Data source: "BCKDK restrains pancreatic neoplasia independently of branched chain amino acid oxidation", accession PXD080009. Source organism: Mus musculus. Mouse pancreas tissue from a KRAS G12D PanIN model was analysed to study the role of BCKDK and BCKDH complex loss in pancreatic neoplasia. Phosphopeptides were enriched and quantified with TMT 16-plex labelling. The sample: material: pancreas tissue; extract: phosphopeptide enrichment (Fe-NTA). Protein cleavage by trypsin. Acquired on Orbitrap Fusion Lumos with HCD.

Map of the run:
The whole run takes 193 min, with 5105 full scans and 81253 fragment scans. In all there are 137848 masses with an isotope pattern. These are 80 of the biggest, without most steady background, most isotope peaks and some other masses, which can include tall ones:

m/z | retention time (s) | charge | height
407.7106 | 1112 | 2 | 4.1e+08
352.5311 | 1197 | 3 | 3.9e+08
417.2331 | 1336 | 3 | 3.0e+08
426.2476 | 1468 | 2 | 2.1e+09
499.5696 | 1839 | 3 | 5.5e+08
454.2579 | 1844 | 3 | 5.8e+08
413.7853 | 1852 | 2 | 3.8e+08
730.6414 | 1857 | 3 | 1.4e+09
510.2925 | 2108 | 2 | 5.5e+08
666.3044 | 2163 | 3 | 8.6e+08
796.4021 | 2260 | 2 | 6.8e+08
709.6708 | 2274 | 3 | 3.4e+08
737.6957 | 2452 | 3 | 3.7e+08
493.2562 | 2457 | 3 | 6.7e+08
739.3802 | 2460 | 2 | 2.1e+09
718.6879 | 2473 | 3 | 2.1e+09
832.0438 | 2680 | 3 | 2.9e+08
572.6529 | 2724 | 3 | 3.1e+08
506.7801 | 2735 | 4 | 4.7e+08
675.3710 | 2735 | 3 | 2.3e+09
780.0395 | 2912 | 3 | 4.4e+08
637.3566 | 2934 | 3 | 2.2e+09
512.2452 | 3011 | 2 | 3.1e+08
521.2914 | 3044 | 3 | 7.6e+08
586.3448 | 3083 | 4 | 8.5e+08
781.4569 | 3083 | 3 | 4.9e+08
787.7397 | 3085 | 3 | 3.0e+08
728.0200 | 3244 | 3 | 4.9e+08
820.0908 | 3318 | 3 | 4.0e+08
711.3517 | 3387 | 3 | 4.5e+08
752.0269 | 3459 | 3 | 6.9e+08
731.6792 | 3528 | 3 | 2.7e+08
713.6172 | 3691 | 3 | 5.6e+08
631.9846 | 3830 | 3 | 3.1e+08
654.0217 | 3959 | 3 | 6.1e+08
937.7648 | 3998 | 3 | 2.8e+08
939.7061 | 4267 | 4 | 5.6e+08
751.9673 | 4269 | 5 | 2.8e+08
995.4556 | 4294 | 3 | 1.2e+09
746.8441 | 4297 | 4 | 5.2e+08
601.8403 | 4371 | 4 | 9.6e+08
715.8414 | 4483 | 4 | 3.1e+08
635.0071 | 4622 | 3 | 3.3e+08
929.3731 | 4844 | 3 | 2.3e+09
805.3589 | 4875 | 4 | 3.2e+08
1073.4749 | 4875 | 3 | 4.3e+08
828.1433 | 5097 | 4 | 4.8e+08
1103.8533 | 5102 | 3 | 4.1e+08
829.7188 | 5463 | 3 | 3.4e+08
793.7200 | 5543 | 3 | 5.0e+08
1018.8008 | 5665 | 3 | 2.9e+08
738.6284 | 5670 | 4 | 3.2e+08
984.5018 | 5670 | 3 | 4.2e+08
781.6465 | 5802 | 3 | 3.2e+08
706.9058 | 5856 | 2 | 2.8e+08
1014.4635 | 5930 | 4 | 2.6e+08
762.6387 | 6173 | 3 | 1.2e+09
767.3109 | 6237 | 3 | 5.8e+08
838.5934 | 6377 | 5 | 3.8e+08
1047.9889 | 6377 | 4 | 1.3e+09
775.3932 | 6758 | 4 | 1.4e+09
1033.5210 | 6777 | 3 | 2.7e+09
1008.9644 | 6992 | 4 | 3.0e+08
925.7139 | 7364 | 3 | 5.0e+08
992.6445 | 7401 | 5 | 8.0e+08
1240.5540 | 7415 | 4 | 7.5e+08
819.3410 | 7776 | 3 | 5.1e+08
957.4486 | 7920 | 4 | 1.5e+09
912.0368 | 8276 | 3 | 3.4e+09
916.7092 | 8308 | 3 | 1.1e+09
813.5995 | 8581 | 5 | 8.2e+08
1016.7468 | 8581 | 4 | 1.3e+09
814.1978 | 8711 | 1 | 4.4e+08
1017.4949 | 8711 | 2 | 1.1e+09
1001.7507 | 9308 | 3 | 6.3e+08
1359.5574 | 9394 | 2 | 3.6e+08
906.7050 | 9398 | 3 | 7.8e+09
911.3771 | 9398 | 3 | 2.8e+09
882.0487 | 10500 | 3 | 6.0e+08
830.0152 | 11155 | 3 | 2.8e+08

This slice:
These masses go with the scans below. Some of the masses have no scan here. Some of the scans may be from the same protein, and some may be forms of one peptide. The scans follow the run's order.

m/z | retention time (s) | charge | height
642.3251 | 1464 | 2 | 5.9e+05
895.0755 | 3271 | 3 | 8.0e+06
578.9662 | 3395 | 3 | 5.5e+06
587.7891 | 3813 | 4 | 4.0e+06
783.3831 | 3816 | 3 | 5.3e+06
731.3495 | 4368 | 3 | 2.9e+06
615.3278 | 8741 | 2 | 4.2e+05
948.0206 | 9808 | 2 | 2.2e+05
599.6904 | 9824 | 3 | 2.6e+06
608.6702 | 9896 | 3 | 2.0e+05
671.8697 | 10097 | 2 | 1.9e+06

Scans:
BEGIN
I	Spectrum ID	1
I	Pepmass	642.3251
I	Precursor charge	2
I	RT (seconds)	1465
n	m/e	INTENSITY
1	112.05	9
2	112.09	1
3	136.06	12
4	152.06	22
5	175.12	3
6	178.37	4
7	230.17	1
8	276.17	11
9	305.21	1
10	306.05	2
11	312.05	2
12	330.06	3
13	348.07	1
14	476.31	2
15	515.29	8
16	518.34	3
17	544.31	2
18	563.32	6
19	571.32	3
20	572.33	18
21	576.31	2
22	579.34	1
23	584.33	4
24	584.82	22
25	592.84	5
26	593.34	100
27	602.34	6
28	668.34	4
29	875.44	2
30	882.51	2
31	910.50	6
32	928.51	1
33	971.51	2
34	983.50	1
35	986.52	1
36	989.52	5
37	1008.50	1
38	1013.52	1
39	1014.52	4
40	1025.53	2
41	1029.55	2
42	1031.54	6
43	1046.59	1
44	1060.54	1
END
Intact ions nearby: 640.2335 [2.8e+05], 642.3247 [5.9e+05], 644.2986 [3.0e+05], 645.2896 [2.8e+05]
Candidates, best first:
  [TMTpro]-GRPPS[Phospho]ETR (prob. 25%)
  anything else (prob. 75%)
Source protein: Melanoma inhibitory activity protein 2 (Mia2, Q91ZV0), if the peptide is right
Assignments:
593.34 → precursor-H3PO4 2+
276.17 → y2
910.50 → b6-H3PO4
668.34 → y6-H3PO4
518.34 → b2
175.12 → y1
1008.50 → b6
305.21 → tag ion
112.09 → Imm-R-NH3

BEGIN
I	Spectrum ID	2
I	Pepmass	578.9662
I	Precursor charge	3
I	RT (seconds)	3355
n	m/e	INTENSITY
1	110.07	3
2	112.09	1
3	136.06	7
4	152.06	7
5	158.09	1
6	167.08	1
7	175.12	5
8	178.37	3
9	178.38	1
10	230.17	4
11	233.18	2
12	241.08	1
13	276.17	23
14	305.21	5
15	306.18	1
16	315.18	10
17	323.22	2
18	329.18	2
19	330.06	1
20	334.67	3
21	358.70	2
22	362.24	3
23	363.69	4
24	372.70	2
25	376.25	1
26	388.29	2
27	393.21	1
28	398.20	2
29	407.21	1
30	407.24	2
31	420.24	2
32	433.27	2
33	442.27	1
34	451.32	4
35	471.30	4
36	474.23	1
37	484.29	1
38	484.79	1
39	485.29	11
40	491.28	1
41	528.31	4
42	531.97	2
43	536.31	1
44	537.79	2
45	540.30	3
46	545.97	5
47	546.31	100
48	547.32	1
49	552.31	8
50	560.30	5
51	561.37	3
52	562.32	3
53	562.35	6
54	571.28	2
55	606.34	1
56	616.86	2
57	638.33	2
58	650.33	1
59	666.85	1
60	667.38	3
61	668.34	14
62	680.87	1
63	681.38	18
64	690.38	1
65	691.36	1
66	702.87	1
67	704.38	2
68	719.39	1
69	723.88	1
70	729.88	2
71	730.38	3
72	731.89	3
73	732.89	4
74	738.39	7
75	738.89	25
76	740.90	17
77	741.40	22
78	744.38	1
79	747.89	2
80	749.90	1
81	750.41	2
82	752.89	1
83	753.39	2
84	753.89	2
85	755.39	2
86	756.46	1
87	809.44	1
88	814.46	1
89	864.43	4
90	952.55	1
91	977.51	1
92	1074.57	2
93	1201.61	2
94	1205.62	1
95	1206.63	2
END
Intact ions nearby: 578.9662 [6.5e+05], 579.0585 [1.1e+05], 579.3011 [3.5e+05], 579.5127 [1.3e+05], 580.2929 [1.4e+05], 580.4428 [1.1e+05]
Candidates, best first:
  [TMTpro]-GPSPLGRPPS[Phospho]ETR (prob. 99%)
Source protein: Melanoma inhibitory activity protein 2 (Mia2, Q91ZV0)
Assignments:
546.31 → precursor-H3PO4 3+
276.17 → y2
681.38 → b11-H3PO4 2+
668.34 → y6-H3PO4
485.29 → b7 2+
175.12 → y1
305.21 → tag ion
528.31 → b3-H2O
362.24 → b1
334.67 → y6-H3PO4 2+
571.28 → y5-H3PO4
616.86 → b10-H3PO4 2+
474.23 → y4-H3PO4
952.55 → b7-NH3
112.09 → Imm-R-NH3
756.46 → b5
158.09 → y1-NH3

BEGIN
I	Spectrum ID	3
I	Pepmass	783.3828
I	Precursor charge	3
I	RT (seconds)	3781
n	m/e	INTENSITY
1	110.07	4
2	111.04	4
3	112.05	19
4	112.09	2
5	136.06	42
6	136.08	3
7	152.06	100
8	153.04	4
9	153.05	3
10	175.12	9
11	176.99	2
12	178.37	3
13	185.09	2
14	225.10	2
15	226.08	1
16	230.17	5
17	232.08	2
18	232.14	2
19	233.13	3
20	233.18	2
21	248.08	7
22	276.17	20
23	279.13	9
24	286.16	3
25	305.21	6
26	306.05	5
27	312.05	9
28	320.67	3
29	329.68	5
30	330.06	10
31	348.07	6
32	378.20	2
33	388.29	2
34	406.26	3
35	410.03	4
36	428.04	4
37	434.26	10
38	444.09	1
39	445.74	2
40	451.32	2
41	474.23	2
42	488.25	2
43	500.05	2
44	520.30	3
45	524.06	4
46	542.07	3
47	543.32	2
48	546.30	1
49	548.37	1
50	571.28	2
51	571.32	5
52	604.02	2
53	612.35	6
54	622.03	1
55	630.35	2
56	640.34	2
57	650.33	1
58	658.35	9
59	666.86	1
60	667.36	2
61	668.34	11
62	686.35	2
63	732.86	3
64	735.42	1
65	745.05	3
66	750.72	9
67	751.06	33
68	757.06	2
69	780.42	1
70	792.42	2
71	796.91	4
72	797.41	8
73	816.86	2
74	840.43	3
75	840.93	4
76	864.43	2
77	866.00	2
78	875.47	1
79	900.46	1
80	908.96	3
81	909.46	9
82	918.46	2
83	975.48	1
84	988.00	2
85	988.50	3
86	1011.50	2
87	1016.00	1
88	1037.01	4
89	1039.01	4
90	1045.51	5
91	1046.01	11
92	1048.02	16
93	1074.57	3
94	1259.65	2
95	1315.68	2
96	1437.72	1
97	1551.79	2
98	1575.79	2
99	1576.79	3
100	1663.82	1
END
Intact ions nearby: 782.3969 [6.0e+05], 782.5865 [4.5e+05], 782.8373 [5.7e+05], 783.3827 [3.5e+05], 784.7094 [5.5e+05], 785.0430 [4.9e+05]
Relative to scan 2, the neutral mass is about 613.25 Da heavier. Shared peaks include that scan's y1 and y2. Moved by the same mass: scan 2's b1 to 975.48 (b6 here).
Candidates, best first:
  [TMTpro]-EHSPYGPSPLGRPPS[Phospho]ETR (prob. 90%)
  [TMTpro]-EHSPYGPS[Phospho]PLGRPPSETR (prob. 10%)
Positional isomers that this scan does not fully resolve.
Source protein: Melanoma inhibitory activity protein 2 (Mia2, Q91ZV0)
Assignments for the first candidate:
276.17 → y2
668.34 → y6-H3PO4
434.26 → b1
658.35 → b3
750.72 → precursor-H3PO4 3+
175.12 → y1
797.41 → y15-H3PO4 2+ 13C
305.21 → tag ion
571.32 → b2
329.68 → b3 2+
840.93 → y16-H3PO4 2+ 13C
796.91 → y15-H3PO4 2+
110.07 → Imm-H
136.08 → Imm-Y
908.96 → y17-H3PO4 2+
840.43 → y16-H3PO4 2+
988.50 → b16-H3PO4 2+ 13C
406.26 → a1
286.16 → b2 2+
320.67 → b3-H2O 2+
918.46 → b5
630.35 → a3
543.32 → a2
640.34 → b3-H2O
474.23 → y4-H3PO4
571.28 → y5-H3PO4
988.00 → b16-H3PO4 2+
112.09 → Imm-R-NH3
488.25 → b6 2+
378.20 → b4 2+
900.46 → b5-H2O
975.48 → b6
666.86 → y13-H3PO4 2+
546.30 → y10-H3PO4 2+

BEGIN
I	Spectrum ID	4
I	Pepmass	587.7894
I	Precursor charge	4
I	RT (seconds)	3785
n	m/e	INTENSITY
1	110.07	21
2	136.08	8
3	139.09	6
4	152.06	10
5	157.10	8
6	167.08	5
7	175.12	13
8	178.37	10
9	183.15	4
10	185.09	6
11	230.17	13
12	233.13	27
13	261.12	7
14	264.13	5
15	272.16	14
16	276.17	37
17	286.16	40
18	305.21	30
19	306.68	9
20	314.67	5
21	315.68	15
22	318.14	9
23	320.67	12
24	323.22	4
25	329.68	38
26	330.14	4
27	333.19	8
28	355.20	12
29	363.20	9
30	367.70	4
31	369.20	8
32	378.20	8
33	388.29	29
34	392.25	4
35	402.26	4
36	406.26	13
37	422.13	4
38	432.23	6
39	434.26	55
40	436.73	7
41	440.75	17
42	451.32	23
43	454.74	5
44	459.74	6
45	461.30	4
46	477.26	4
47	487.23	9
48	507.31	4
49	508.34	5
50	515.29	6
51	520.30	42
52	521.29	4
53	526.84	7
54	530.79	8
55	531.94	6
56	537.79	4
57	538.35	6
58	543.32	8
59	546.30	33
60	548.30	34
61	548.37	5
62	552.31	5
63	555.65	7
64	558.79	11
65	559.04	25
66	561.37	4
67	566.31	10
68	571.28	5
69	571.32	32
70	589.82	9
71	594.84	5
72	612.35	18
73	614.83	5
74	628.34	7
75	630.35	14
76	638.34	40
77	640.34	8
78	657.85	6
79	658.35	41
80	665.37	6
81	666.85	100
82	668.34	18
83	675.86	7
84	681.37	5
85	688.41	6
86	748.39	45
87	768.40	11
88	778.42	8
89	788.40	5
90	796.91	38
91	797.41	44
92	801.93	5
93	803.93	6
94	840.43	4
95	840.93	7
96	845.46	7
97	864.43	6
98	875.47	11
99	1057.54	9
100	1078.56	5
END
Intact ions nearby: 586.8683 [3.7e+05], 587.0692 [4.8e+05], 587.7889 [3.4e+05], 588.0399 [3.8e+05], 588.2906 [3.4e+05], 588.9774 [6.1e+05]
The same neutral mass as scan 3, at another charge and at about the same time. Recurring here: that scan's b1, b2, b2 2+, b3, b3 2+, b4 2+, y1 and y2.
Candidates, best first:
  [TMTpro]-EHSPYGPSPLGRPPS[Phospho]ETR (prob. 95%)
Source protein: Melanoma inhibitory activity protein 2 (Mia2, Q91ZV0)
Assignments:
666.85 → y13-H3PO4 2+
434.26 → b1
748.39 → y14-H3PO4 2+
797.41 → y15-H3PO4 2+ 13C
658.35 → b3
638.34 → y12-H3PO4 2+
286.16 → b2 2+
329.68 → b3 2+
796.91 → y15-H3PO4 2+
276.17 → y2
546.30 → y10-H3PO4 2+
571.32 → b2
305.21 → tag ion
233.13 → internal PY-CO
110.07 → Imm-H
668.34 → y6-H3PO4
630.35 → a3
175.12 → y1
406.26 → a1
320.67 → b3-H2O 2+
589.82 → y11-H3PO4 2+
318.14 → internal PYG
640.34 → b3-H2O
136.08 → Imm-Y
543.32 → a2
369.20 → b4-H2O 2+
378.20 → b4 2+
157.10 → internal SP-CO
261.12 → internal PY
840.93 → y16-H3PO4 2+ 13C
185.09 → internal SP
459.74 → b5 2+
167.08 → internal SP-H2O
571.28 → y5-H3PO4
840.43 → y16-H3PO4 2+

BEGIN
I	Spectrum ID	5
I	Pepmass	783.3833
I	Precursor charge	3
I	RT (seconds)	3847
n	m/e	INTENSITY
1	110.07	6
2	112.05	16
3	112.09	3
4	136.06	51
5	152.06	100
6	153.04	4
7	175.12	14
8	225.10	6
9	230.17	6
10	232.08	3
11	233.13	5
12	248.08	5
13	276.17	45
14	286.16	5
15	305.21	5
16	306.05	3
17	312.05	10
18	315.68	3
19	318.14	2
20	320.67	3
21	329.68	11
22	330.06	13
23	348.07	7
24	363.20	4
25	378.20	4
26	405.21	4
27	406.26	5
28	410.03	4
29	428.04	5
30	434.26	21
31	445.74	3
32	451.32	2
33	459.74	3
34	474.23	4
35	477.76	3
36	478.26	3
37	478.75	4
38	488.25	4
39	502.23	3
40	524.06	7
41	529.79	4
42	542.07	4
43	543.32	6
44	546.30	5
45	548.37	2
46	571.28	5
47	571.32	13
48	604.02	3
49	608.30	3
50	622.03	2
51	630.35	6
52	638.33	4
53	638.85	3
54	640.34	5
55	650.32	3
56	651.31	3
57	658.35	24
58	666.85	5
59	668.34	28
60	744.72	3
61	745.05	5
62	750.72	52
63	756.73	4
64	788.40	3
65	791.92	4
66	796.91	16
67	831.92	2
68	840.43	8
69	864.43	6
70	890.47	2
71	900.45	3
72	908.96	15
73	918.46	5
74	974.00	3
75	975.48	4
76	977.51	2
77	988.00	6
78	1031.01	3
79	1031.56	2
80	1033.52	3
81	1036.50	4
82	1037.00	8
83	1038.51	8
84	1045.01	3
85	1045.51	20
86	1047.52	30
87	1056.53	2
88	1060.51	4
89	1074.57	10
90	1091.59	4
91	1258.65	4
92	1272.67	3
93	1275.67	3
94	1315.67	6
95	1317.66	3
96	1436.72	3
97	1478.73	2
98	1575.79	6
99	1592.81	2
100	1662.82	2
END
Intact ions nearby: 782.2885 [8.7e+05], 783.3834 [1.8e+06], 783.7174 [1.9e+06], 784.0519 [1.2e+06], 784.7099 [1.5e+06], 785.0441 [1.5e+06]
The same neutral mass as scan 4, at another charge. The peaks in common include that scan's b2, b2 2+, b3, b3 2+, b4 2+, b5 2+, y1 and y2.
Candidates, best first:
  [TMTpro]-EHSPYGPSPLGRPPS[Phospho]ETR (prob. 99%)
Source protein: Melanoma inhibitory activity protein 2 (Mia2, Q91ZV0)
Assignments:
750.72 → precursor-H3PO4 3+
276.17 → y2
668.34 → y6-H3PO4
658.35 → b3
434.26 → b1
796.91 → y15-H3PO4 2+
908.96 → y17-H3PO4 2+
175.12 → y1
571.32 → b2
329.68 → b3 2+
225.10 → internal HS
110.07 → Imm-H
988.00 → b16-H3PO4 2+
630.35 → a3
543.32 → a2
305.21 → tag ion
286.16 → b2 2+
571.28 → y5-H3PO4
666.85 → y13-H3PO4 2+
406.26 → a1
918.46 → b5
546.30 → y10-H3PO4 2+
640.34 → b3-H2O
474.23 → y4-H3PO4
791.92 → b12 2+
488.25 → b6 2+
378.20 → b4 2+
405.21 → y3
975.48 → b6
1091.59 → y10-H3PO4
459.74 → b5 2+
320.67 → b3-H2O 2+
900.45 → b5-H2O
112.09 → Imm-R-NH3
1275.67 → y12-H3PO4
502.23 → internal PYGPS
318.14 → internal PYG
890.47 → a5
1592.81 → y15-H3PO4

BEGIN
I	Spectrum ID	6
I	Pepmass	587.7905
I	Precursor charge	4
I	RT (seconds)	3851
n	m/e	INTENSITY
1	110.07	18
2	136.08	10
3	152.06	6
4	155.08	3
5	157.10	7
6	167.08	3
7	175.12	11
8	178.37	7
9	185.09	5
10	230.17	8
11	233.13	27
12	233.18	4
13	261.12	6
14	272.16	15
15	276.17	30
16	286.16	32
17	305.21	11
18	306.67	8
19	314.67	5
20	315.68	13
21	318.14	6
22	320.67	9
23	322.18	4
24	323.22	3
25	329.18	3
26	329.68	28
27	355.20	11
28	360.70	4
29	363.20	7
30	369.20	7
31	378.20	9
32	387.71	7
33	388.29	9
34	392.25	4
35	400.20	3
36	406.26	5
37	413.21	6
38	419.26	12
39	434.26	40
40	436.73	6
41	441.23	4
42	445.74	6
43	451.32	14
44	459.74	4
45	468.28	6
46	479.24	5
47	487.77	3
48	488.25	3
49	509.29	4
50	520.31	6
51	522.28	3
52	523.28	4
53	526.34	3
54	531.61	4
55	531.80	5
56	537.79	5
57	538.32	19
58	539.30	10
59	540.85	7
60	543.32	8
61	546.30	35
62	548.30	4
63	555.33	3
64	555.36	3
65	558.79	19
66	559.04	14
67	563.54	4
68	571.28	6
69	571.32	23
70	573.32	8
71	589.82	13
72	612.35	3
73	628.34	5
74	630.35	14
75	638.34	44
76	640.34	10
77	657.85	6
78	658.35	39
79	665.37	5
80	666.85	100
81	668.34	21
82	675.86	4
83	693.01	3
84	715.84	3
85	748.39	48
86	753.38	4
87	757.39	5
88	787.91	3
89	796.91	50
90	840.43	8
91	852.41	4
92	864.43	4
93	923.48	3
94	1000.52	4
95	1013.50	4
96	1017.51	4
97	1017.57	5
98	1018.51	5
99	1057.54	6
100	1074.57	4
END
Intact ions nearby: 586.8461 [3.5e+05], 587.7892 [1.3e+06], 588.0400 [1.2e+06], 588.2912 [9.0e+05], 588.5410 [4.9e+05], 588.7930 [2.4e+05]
Same precursor as scan 4. Recurring here: scan 4's b2, b2 2+, b3, b3 2+, b4 2+, b5 2+, y1 and y2.
Candidates, best first:
  [TMTpro]-EHSPYGPSPLGRPPS[Phospho]ETR (prob. 98%)
Source protein: Melanoma inhibitory activity protein 2 (Mia2, Q91ZV0)
Assignments:
666.85 → y13-H3PO4 2+
796.91 → y15-H3PO4 2+
748.39 → y14-H3PO4 2+
638.34 → y12-H3PO4 2+
434.26 → b1
658.35 → b3
546.30 → y10-H3PO4 2+
286.16 → b2 2+
276.17 → y2
329.68 → b3 2+
233.13 → internal PY-CO
571.32 → b2
668.34 → y6-H3PO4
110.07 → Imm-H
630.35 → a3
589.82 → y11-H3PO4 2+
305.21 → tag ion
175.12 → y1
640.34 → b3-H2O
136.08 → Imm-Y
378.20 → b4 2+
320.67 → b3-H2O 2+
543.32 → a2
840.43 → y16-H3PO4 2+
369.20 → b4-H2O 2+
157.10 → internal SP-CO
261.12 → internal PY
318.14 → internal PYG
571.28 → y5-H3PO4
406.26 → a1
185.09 → internal SP
479.24 → b6-H2O 2+
441.23 → y8-H3PO4 2+
459.74 → b5 2+
155.08 → internal GP
923.48 → b15-H3PO4 2+
167.08 → internal SP-H2O
488.25 → b6 2+
715.84 → y13 2+

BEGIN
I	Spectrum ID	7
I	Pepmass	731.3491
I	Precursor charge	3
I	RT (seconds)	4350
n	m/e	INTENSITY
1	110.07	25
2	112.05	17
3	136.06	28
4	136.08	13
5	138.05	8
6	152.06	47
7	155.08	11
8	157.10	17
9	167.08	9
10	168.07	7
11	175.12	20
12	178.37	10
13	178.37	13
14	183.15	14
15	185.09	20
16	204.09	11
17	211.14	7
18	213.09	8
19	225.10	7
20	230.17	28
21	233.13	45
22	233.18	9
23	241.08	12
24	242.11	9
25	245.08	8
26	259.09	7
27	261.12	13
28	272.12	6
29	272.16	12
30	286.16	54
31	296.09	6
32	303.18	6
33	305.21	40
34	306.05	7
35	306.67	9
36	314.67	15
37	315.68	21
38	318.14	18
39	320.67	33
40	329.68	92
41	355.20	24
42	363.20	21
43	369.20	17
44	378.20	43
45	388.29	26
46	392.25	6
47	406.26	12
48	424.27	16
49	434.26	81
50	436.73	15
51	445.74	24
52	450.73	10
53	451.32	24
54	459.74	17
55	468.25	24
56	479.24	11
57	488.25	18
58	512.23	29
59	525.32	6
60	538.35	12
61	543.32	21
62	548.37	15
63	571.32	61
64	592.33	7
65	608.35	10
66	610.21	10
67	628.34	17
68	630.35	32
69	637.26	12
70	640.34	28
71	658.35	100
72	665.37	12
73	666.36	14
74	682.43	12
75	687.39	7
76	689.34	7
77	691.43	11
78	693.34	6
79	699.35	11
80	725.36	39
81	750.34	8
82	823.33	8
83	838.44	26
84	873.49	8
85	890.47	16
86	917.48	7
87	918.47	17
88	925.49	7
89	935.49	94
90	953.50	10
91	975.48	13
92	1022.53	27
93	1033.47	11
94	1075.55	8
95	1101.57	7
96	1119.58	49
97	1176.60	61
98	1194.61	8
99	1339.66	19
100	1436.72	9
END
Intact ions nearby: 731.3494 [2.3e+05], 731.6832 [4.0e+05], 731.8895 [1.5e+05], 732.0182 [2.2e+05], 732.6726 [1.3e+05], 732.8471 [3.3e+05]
Against scan 3, this peptide measures about 156.10 Da lighter. The peaks in common include scan 3's b2, b2 2+, b3, b3 2+, b4 2+, b5, b6 and b6 2+.
Candidates, best first:
  [TMTpro]-EHSPYGPSPLGRPPS[Phospho]ET (prob. 80%)
  [TMTpro]-EHSPYGPSPLGRPPSET[Phospho] (prob. 20%)
Positional isomers that this scan does not fully resolve.
Source protein: Melanoma inhibitory activity protein 2 (Mia2, Q91ZV0)
Assignments for the first candidate:
658.35 → b3
935.49 → y9-H3PO4
329.68 → b3 2+
434.26 → b1
1176.60 → y12-H3PO4
571.32 → b2
286.16 → b2 2+
1119.58 → y11-H3PO4
233.13 → internal PY-CO
378.20 → b4 2+
305.21 → tag ion
320.67 → b3-H2O 2+
630.35 → a3
512.23 → y5-H3PO4
640.34 → b3-H2O
1022.53 → y10-H3PO4
838.44 → y8-H3PO4
110.07 → Imm-H
468.25 → y9-H3PO4 2+
543.32 → a2
185.09 → internal SP
1339.66 → y13-H3PO4
318.14 → internal PYG
488.25 → b6 2+
918.47 → b5
157.10 → internal SP-CO
459.74 → b5 2+
369.20 → b4-H2O 2+
424.27 → internal PLGR
890.47 → a5
183.15 → internal PL-CO
975.48 → b6
136.08 → Imm-Y
261.12 → internal PY
406.26 → a1
155.08 → internal GP
479.24 → b6-H2O 2+
1033.47 → y9
610.21 → y5
608.35 → internal PSPLGR
450.73 → b5-H2O 2+
242.11 → internal GPS
1436.72 → y14-H3PO4
167.08 → internal SP-H2O
823.33 → y7
211.14 → internal PL
225.10 → internal HS

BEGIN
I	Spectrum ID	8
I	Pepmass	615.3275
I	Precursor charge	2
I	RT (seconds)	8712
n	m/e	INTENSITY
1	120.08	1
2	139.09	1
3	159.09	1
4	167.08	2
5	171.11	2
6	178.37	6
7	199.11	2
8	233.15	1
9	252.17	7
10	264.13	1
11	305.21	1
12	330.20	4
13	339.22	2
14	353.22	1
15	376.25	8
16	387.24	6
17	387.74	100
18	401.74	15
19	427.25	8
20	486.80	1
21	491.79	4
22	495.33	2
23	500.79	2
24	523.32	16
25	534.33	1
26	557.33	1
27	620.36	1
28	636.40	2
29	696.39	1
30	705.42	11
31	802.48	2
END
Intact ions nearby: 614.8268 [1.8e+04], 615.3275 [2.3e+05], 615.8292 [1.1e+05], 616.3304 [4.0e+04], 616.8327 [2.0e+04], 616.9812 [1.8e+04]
Candidates, best first:
  [TMTpro]-AFLS[Phospho]PPTL (prob. 99%)
Source protein: Melanoma inhibitory activity protein 2 (Mia2, Q91ZV0)
Assignments:
523.32 → b2
705.42 → b4-H3PO4
427.25 → y4
376.25 → b1
330.20 → y3
636.40 → b3
802.48 → b5-H3PO4
495.33 → a2
233.15 → y2
305.21 → tag ion
120.08 → Imm-F

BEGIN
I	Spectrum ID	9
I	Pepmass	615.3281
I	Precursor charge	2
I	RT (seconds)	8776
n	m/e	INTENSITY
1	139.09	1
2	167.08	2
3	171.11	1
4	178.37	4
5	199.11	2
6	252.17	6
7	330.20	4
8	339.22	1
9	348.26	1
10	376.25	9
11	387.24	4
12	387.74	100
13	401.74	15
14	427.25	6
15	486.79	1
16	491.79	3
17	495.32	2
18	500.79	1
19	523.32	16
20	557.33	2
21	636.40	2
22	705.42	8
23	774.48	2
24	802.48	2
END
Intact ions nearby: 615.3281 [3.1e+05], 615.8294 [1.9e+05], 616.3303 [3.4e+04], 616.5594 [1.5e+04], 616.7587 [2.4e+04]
The same precursor as scan 8. The peaks in common include that scan's b1, b2, b3, y3 and y4.
Candidates, best first:
  [TMTpro]-AFLS[Phospho]PPTL (prob. 99%)
Source protein: Melanoma inhibitory activity protein 2 (Mia2, Q91ZV0)
Assignments:
523.32 → b2
376.25 → b1
705.42 → b4-H3PO4
427.25 → y4
330.20 → y3
495.32 → a2
802.48 → b5-H3PO4
636.40 → b3
348.26 → a1

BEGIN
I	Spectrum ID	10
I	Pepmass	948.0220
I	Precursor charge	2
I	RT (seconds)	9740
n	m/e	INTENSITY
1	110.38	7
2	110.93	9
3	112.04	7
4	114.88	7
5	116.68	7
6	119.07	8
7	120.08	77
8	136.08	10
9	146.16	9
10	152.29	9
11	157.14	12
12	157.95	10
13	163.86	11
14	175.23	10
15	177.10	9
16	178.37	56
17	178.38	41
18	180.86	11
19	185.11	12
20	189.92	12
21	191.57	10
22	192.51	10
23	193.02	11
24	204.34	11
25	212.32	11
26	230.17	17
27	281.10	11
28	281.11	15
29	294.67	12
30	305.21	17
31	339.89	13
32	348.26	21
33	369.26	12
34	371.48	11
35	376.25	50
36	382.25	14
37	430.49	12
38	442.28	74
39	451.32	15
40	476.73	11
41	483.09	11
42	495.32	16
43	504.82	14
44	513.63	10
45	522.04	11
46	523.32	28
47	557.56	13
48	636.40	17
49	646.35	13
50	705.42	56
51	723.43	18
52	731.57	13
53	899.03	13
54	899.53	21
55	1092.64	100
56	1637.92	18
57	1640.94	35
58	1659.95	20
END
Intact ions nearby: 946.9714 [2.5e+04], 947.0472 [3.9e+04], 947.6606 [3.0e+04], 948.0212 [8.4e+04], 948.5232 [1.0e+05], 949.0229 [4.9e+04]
Against scan 9, the neutral mass is about 665.39 Da heavier. Shared peaks include that scan's b1, b2 and b3. Shifted by that mass: that scan's y4 to 1092.64 (y10 here).
Candidates, best first:
  [TMTpro]-AFLS[Phospho]PPTLLEGPLR (prob. 90%)
Source protein: Melanoma inhibitory activity protein 2 (Mia2, Q91ZV0)
Assignments:
1092.64 → y10
120.08 → Imm-F
442.28 → y4
705.42 → b4-H3PO4
376.25 → b1
523.32 → b2
899.53 → b6-H3PO4
348.26 → a1
305.21 → tag ion
636.40 → b3
495.32 → a2
899.03 → precursor-H3PO4 2+

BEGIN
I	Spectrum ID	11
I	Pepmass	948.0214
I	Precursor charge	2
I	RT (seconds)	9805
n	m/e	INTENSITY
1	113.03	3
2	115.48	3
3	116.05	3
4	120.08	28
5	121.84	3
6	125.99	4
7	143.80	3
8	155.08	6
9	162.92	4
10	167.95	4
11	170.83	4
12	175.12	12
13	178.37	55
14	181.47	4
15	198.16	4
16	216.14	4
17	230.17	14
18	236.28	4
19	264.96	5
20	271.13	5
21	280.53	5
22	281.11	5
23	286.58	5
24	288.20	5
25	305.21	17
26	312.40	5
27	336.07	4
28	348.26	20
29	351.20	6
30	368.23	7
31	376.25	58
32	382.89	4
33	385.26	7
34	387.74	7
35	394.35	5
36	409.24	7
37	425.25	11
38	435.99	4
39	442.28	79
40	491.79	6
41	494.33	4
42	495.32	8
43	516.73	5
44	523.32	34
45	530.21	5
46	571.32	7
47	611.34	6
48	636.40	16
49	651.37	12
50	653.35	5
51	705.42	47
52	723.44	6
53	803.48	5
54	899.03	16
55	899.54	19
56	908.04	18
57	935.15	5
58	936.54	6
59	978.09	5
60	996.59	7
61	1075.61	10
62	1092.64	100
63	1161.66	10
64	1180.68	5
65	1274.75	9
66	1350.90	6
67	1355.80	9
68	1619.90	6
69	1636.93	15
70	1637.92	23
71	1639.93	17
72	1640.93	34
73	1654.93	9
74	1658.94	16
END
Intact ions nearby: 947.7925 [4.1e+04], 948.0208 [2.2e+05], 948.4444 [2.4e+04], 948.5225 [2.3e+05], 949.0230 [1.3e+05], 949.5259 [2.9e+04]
Same precursor as scan 10. Recurring here: that scan's b1, b2, b3, y4 and y10.
Candidates, best first:
  [TMTpro]-AFLS[Phospho]PPTLLEGPLR (prob. 99%)
Source protein: Melanoma inhibitory activity protein 2 (Mia2, Q91ZV0)
Assignments:
1092.64 → y10
442.28 → y4
376.25 → b1
705.42 → b4-H3PO4
523.32 → b2
120.08 → Imm-F
348.26 → a1
899.54 → b6-H3PO4
305.21 → tag ion
636.40 → b3
899.03 → precursor-H3PO4 2+
175.12 → y1
651.37 → internal PPTLLE
425.25 → y4-NH3
1075.61 → y10-NH3
1161.66 → y11-H3PO4
1355.80 → b10-H3PO4
1274.75 → y12-H3PO4
495.32 → a2
385.26 → y3
409.24 → internal PPTL
368.23 → y3-NH3
571.32 → y5
155.08 → internal GP
611.34 → internal PTLLEG
288.20 → y2

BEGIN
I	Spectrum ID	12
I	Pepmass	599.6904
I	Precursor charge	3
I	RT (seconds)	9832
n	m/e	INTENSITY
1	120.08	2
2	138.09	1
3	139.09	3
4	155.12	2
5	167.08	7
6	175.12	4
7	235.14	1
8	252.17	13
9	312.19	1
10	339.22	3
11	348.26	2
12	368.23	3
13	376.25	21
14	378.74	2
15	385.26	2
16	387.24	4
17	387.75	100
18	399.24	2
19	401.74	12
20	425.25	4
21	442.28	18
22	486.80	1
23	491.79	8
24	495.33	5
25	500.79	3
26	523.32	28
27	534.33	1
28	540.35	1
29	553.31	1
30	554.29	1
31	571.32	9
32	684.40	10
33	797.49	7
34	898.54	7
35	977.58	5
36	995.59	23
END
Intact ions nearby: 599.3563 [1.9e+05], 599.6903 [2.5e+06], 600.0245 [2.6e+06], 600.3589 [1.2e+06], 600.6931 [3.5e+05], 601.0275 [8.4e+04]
Against scan 11, the neutral mass is about 97.98 Da lighter. Shared peaks include that scan's b1, b2, y1, y3, y4 and y5.
Candidates, best first:
  [TMTpro]-AFLS[Dehydrated]PPTLLEGPLR (prob. 85%)
  anything else (prob. 15%)
Source protein: Melanoma inhibitory activity protein 2 (Mia2, Q91ZV0)
Assignments:
523.32 → b2
995.59 → y9
376.25 → b1
442.28 → y4
684.40 → y6
571.32 → y5
167.08 → internal S[Dehydrated]P
898.54 → y8
797.49 → y7
495.33 → a2
977.58 → y9-H2O
425.25 → y4-NH3
175.12 → y1
139.09 → internal S[Dehydrated]P-CO
368.23 → y3-NH3
348.26 → a1
120.08 → Imm-F
385.26 → y3
553.31 → y5-H2O
554.29 → y5-NH3
312.19 → internal PTL

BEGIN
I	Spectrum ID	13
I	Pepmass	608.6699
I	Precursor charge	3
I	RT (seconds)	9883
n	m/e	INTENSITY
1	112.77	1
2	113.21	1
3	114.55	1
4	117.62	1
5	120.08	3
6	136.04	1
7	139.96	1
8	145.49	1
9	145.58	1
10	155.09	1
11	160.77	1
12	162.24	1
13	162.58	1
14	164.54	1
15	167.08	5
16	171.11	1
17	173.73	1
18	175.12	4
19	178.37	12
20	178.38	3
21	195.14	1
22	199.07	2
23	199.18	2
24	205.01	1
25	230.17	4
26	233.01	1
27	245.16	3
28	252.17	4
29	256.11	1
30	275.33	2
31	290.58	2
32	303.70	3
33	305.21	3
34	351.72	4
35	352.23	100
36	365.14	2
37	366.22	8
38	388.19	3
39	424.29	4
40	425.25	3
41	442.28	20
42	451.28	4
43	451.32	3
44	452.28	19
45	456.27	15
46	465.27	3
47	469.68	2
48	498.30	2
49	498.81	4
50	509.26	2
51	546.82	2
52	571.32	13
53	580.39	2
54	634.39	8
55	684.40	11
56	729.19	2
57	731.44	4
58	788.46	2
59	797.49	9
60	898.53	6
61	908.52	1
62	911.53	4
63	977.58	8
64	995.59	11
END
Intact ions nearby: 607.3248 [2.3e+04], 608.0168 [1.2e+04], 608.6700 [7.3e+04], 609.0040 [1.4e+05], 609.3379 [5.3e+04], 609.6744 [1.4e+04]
Compared with scan 11, the neutral mass is about 71.04 Da lighter. The peaks in common include scan 11's y1, y4 and y5. Shifted by that mass: that scan's b2 to 452.28 (b1 here).
Candidates, best first:
  [TMTpro]-FLS[Phospho]PPTLLEGPLR (prob. 99%)
Source protein: Melanoma inhibitory activity protein 2 (Mia2, Q91ZV0)
Assignments:
442.28 → y4
452.28 → b1
571.32 → y5
684.40 → y6
995.59 → y9
797.49 → y7
634.39 → b3-H3PO4
977.58 → y9-H2O
898.53 → y8
175.12 → y1
424.29 → a1
731.44 → b4-H3PO4
305.21 → tag ion
425.25 → y4-NH3
120.08 → Imm-F
546.82 → y10 2+
498.30 → y9 2+

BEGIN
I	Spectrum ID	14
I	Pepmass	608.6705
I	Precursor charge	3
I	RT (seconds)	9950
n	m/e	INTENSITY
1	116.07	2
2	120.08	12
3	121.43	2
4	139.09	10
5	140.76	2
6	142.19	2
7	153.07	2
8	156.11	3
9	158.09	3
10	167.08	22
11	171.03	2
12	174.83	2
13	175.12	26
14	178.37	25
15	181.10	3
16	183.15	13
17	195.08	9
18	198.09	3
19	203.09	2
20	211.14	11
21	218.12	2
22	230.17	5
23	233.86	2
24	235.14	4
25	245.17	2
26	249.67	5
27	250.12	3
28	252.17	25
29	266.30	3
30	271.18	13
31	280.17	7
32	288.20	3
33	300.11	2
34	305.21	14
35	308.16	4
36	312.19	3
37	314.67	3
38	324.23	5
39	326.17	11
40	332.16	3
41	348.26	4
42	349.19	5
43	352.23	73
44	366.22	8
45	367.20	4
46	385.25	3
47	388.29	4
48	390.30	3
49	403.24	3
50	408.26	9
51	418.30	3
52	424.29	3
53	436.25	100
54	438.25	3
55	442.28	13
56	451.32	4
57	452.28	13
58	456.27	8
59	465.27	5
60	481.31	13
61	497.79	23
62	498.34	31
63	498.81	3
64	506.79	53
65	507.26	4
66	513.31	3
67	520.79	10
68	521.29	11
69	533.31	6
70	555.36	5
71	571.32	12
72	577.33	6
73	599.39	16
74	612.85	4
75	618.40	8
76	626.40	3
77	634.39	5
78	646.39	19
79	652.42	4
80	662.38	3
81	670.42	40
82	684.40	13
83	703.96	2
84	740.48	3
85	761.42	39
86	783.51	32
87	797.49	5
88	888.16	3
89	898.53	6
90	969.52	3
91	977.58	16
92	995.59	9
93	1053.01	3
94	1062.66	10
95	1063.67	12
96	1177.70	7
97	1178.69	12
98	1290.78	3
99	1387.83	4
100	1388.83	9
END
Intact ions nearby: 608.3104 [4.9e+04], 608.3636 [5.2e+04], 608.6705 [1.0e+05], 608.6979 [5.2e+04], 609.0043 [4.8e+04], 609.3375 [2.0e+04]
The same precursor as scan 13. Shared peaks include that scan's b1, y1, y4, y5, y6, y7, y8 and y9.
Candidates, best first:
  [TMTpro]-FLS[Phospho]PPTLLEGPLR (prob. 99%)
Source protein: Melanoma inhibitory activity protein 2 (Mia2, Q91ZV0)
Assignments:
175.12 → y1
977.58 → y9-H2O
305.21 → tag ion
452.28 → b1
271.18 → y2-NH3
442.28 → y4
684.40 → y6
120.08 → Imm-F
571.32 → y5
995.59 → y9
898.53 → y8
634.39 → b3-H3PO4
797.49 → y7
288.20 → y2
385.25 → y3
424.29 → a1
158.09 → y1-NH3

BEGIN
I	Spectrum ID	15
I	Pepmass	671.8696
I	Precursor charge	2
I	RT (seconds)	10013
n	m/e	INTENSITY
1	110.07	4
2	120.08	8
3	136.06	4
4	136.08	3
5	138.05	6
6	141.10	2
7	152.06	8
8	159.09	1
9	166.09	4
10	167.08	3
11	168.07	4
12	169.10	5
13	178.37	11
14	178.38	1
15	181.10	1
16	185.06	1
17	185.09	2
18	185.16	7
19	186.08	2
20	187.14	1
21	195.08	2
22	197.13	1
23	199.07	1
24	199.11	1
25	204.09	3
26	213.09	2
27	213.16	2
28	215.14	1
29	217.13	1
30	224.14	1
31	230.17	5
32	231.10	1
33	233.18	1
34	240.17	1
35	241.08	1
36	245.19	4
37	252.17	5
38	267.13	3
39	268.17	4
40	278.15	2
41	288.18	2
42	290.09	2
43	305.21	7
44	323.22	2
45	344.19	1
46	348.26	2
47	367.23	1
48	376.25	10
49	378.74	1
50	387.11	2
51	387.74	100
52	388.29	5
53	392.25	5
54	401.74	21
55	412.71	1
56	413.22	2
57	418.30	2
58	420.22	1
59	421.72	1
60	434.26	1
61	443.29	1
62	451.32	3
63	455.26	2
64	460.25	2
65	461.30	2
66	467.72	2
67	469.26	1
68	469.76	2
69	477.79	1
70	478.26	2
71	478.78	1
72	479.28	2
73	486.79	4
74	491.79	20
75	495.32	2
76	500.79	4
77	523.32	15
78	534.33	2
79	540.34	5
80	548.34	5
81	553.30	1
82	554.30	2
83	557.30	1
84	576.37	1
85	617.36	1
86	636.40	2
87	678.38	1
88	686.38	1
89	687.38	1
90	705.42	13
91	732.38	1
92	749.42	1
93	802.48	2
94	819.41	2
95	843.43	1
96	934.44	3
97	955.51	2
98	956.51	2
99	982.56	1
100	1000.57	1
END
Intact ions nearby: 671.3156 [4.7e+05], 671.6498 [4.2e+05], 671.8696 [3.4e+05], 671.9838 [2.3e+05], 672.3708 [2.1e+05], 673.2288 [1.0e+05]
Compared with scan 9, this peptide measures about 113.08 Da heavier. The peaks in common include scan 9's b1, b2 and b3. Moved by the same mass: scan 9's y3 to 443.29 (y4 here), y4 to 540.34 (y5 here).
Candidates, best first:
  [TMTpro]-AFLS[Phospho]PPTLL (prob. 99%)
Source protein: Melanoma inhibitory activity protein 2 (Mia2, Q91ZV0)
Assignments:
523.32 → b2
705.42 → b4-H3PO4
376.25 → b1
120.08 → Imm-F
305.21 → tag ion
540.34 → y5
245.19 → y2
636.40 → b3
802.48 → b5-H3PO4
348.26 → a1
495.32 → a2
443.29 → y4
1000.57 → b7-H3PO4

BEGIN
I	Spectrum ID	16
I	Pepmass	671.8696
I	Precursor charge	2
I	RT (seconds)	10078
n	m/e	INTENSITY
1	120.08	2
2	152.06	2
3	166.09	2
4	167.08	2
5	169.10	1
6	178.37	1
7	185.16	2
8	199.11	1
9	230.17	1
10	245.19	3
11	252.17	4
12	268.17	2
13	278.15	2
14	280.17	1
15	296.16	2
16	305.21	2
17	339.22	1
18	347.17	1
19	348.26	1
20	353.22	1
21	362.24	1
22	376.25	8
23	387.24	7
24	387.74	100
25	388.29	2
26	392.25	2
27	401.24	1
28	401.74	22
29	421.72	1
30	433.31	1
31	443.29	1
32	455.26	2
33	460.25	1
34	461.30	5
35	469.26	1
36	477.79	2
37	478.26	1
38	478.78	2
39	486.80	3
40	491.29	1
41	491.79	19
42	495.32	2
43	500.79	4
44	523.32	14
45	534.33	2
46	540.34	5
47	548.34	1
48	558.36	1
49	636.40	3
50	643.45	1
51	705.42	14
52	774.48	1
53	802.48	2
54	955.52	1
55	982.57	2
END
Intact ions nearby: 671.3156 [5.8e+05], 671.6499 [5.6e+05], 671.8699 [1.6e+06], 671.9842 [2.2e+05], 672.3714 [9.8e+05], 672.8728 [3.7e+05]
Same precursor as scan 15. The peaks in common include that scan's b1, b2, b3, y2, y4 and y5.
Candidates, best first:
  [TMTpro]-AFLS[Phospho]PPTLL (prob. 99%)
Source protein: Melanoma inhibitory activity protein 2 (Mia2, Q91ZV0)
Assignments:
705.42 → b4-H3PO4
523.32 → b2
376.25 → b1
540.34 → y5
245.19 → y2
636.40 → b3
305.21 → tag ion
120.08 → Imm-F
802.48 → b5-H3PO4
495.32 → a2
443.29 → y4
348.26 → a1

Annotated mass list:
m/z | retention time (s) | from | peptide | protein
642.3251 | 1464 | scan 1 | [TMTpro]-GRPPS[Phospho]ETR (only a guess) | Mia2, if the peptide is right
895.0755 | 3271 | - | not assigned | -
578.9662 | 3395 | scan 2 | [TMTpro]-GPSPLGRPPS[Phospho]ETR | Mia2
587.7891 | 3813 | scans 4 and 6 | [TMTpro]-EHSPYGPSPLGRPPS[Phospho]ETR | Mia2
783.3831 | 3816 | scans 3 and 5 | [TMTpro]-EHSPYGPSPLGRPPS[Phospho]ETR | Mia2
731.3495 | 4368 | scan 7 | [TMTpro]-EHSPYGPSPLGRPPS[Phospho]ET (site uncertain) | Mia2
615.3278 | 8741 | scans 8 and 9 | [TMTpro]-AFLS[Phospho]PPTL | Mia2
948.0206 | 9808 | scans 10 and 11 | [TMTpro]-AFLS[Phospho]PPTLLEGPLR | Mia2
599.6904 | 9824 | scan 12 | [TMTpro]-AFLS[Dehydrated]PPTLLEGPLR | Mia2
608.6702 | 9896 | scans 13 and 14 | [TMTpro]-FLS[Phospho]PPTLLEGPLR | Mia2
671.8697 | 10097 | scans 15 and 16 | [TMTpro]-AFLS[Phospho]PPTLL | Mia2

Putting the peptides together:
- Scans 2, 3, 4, 5, 6, 7, 8, 9, 10, 11, 12, 13, 14, 15 and 16: 7 peptides of Melanoma inhibitory activity protein 2 (Mia2, Q91ZV0). These scans cover residues 1110-1141 of its 1396 residues. Scan 1 may belong here too.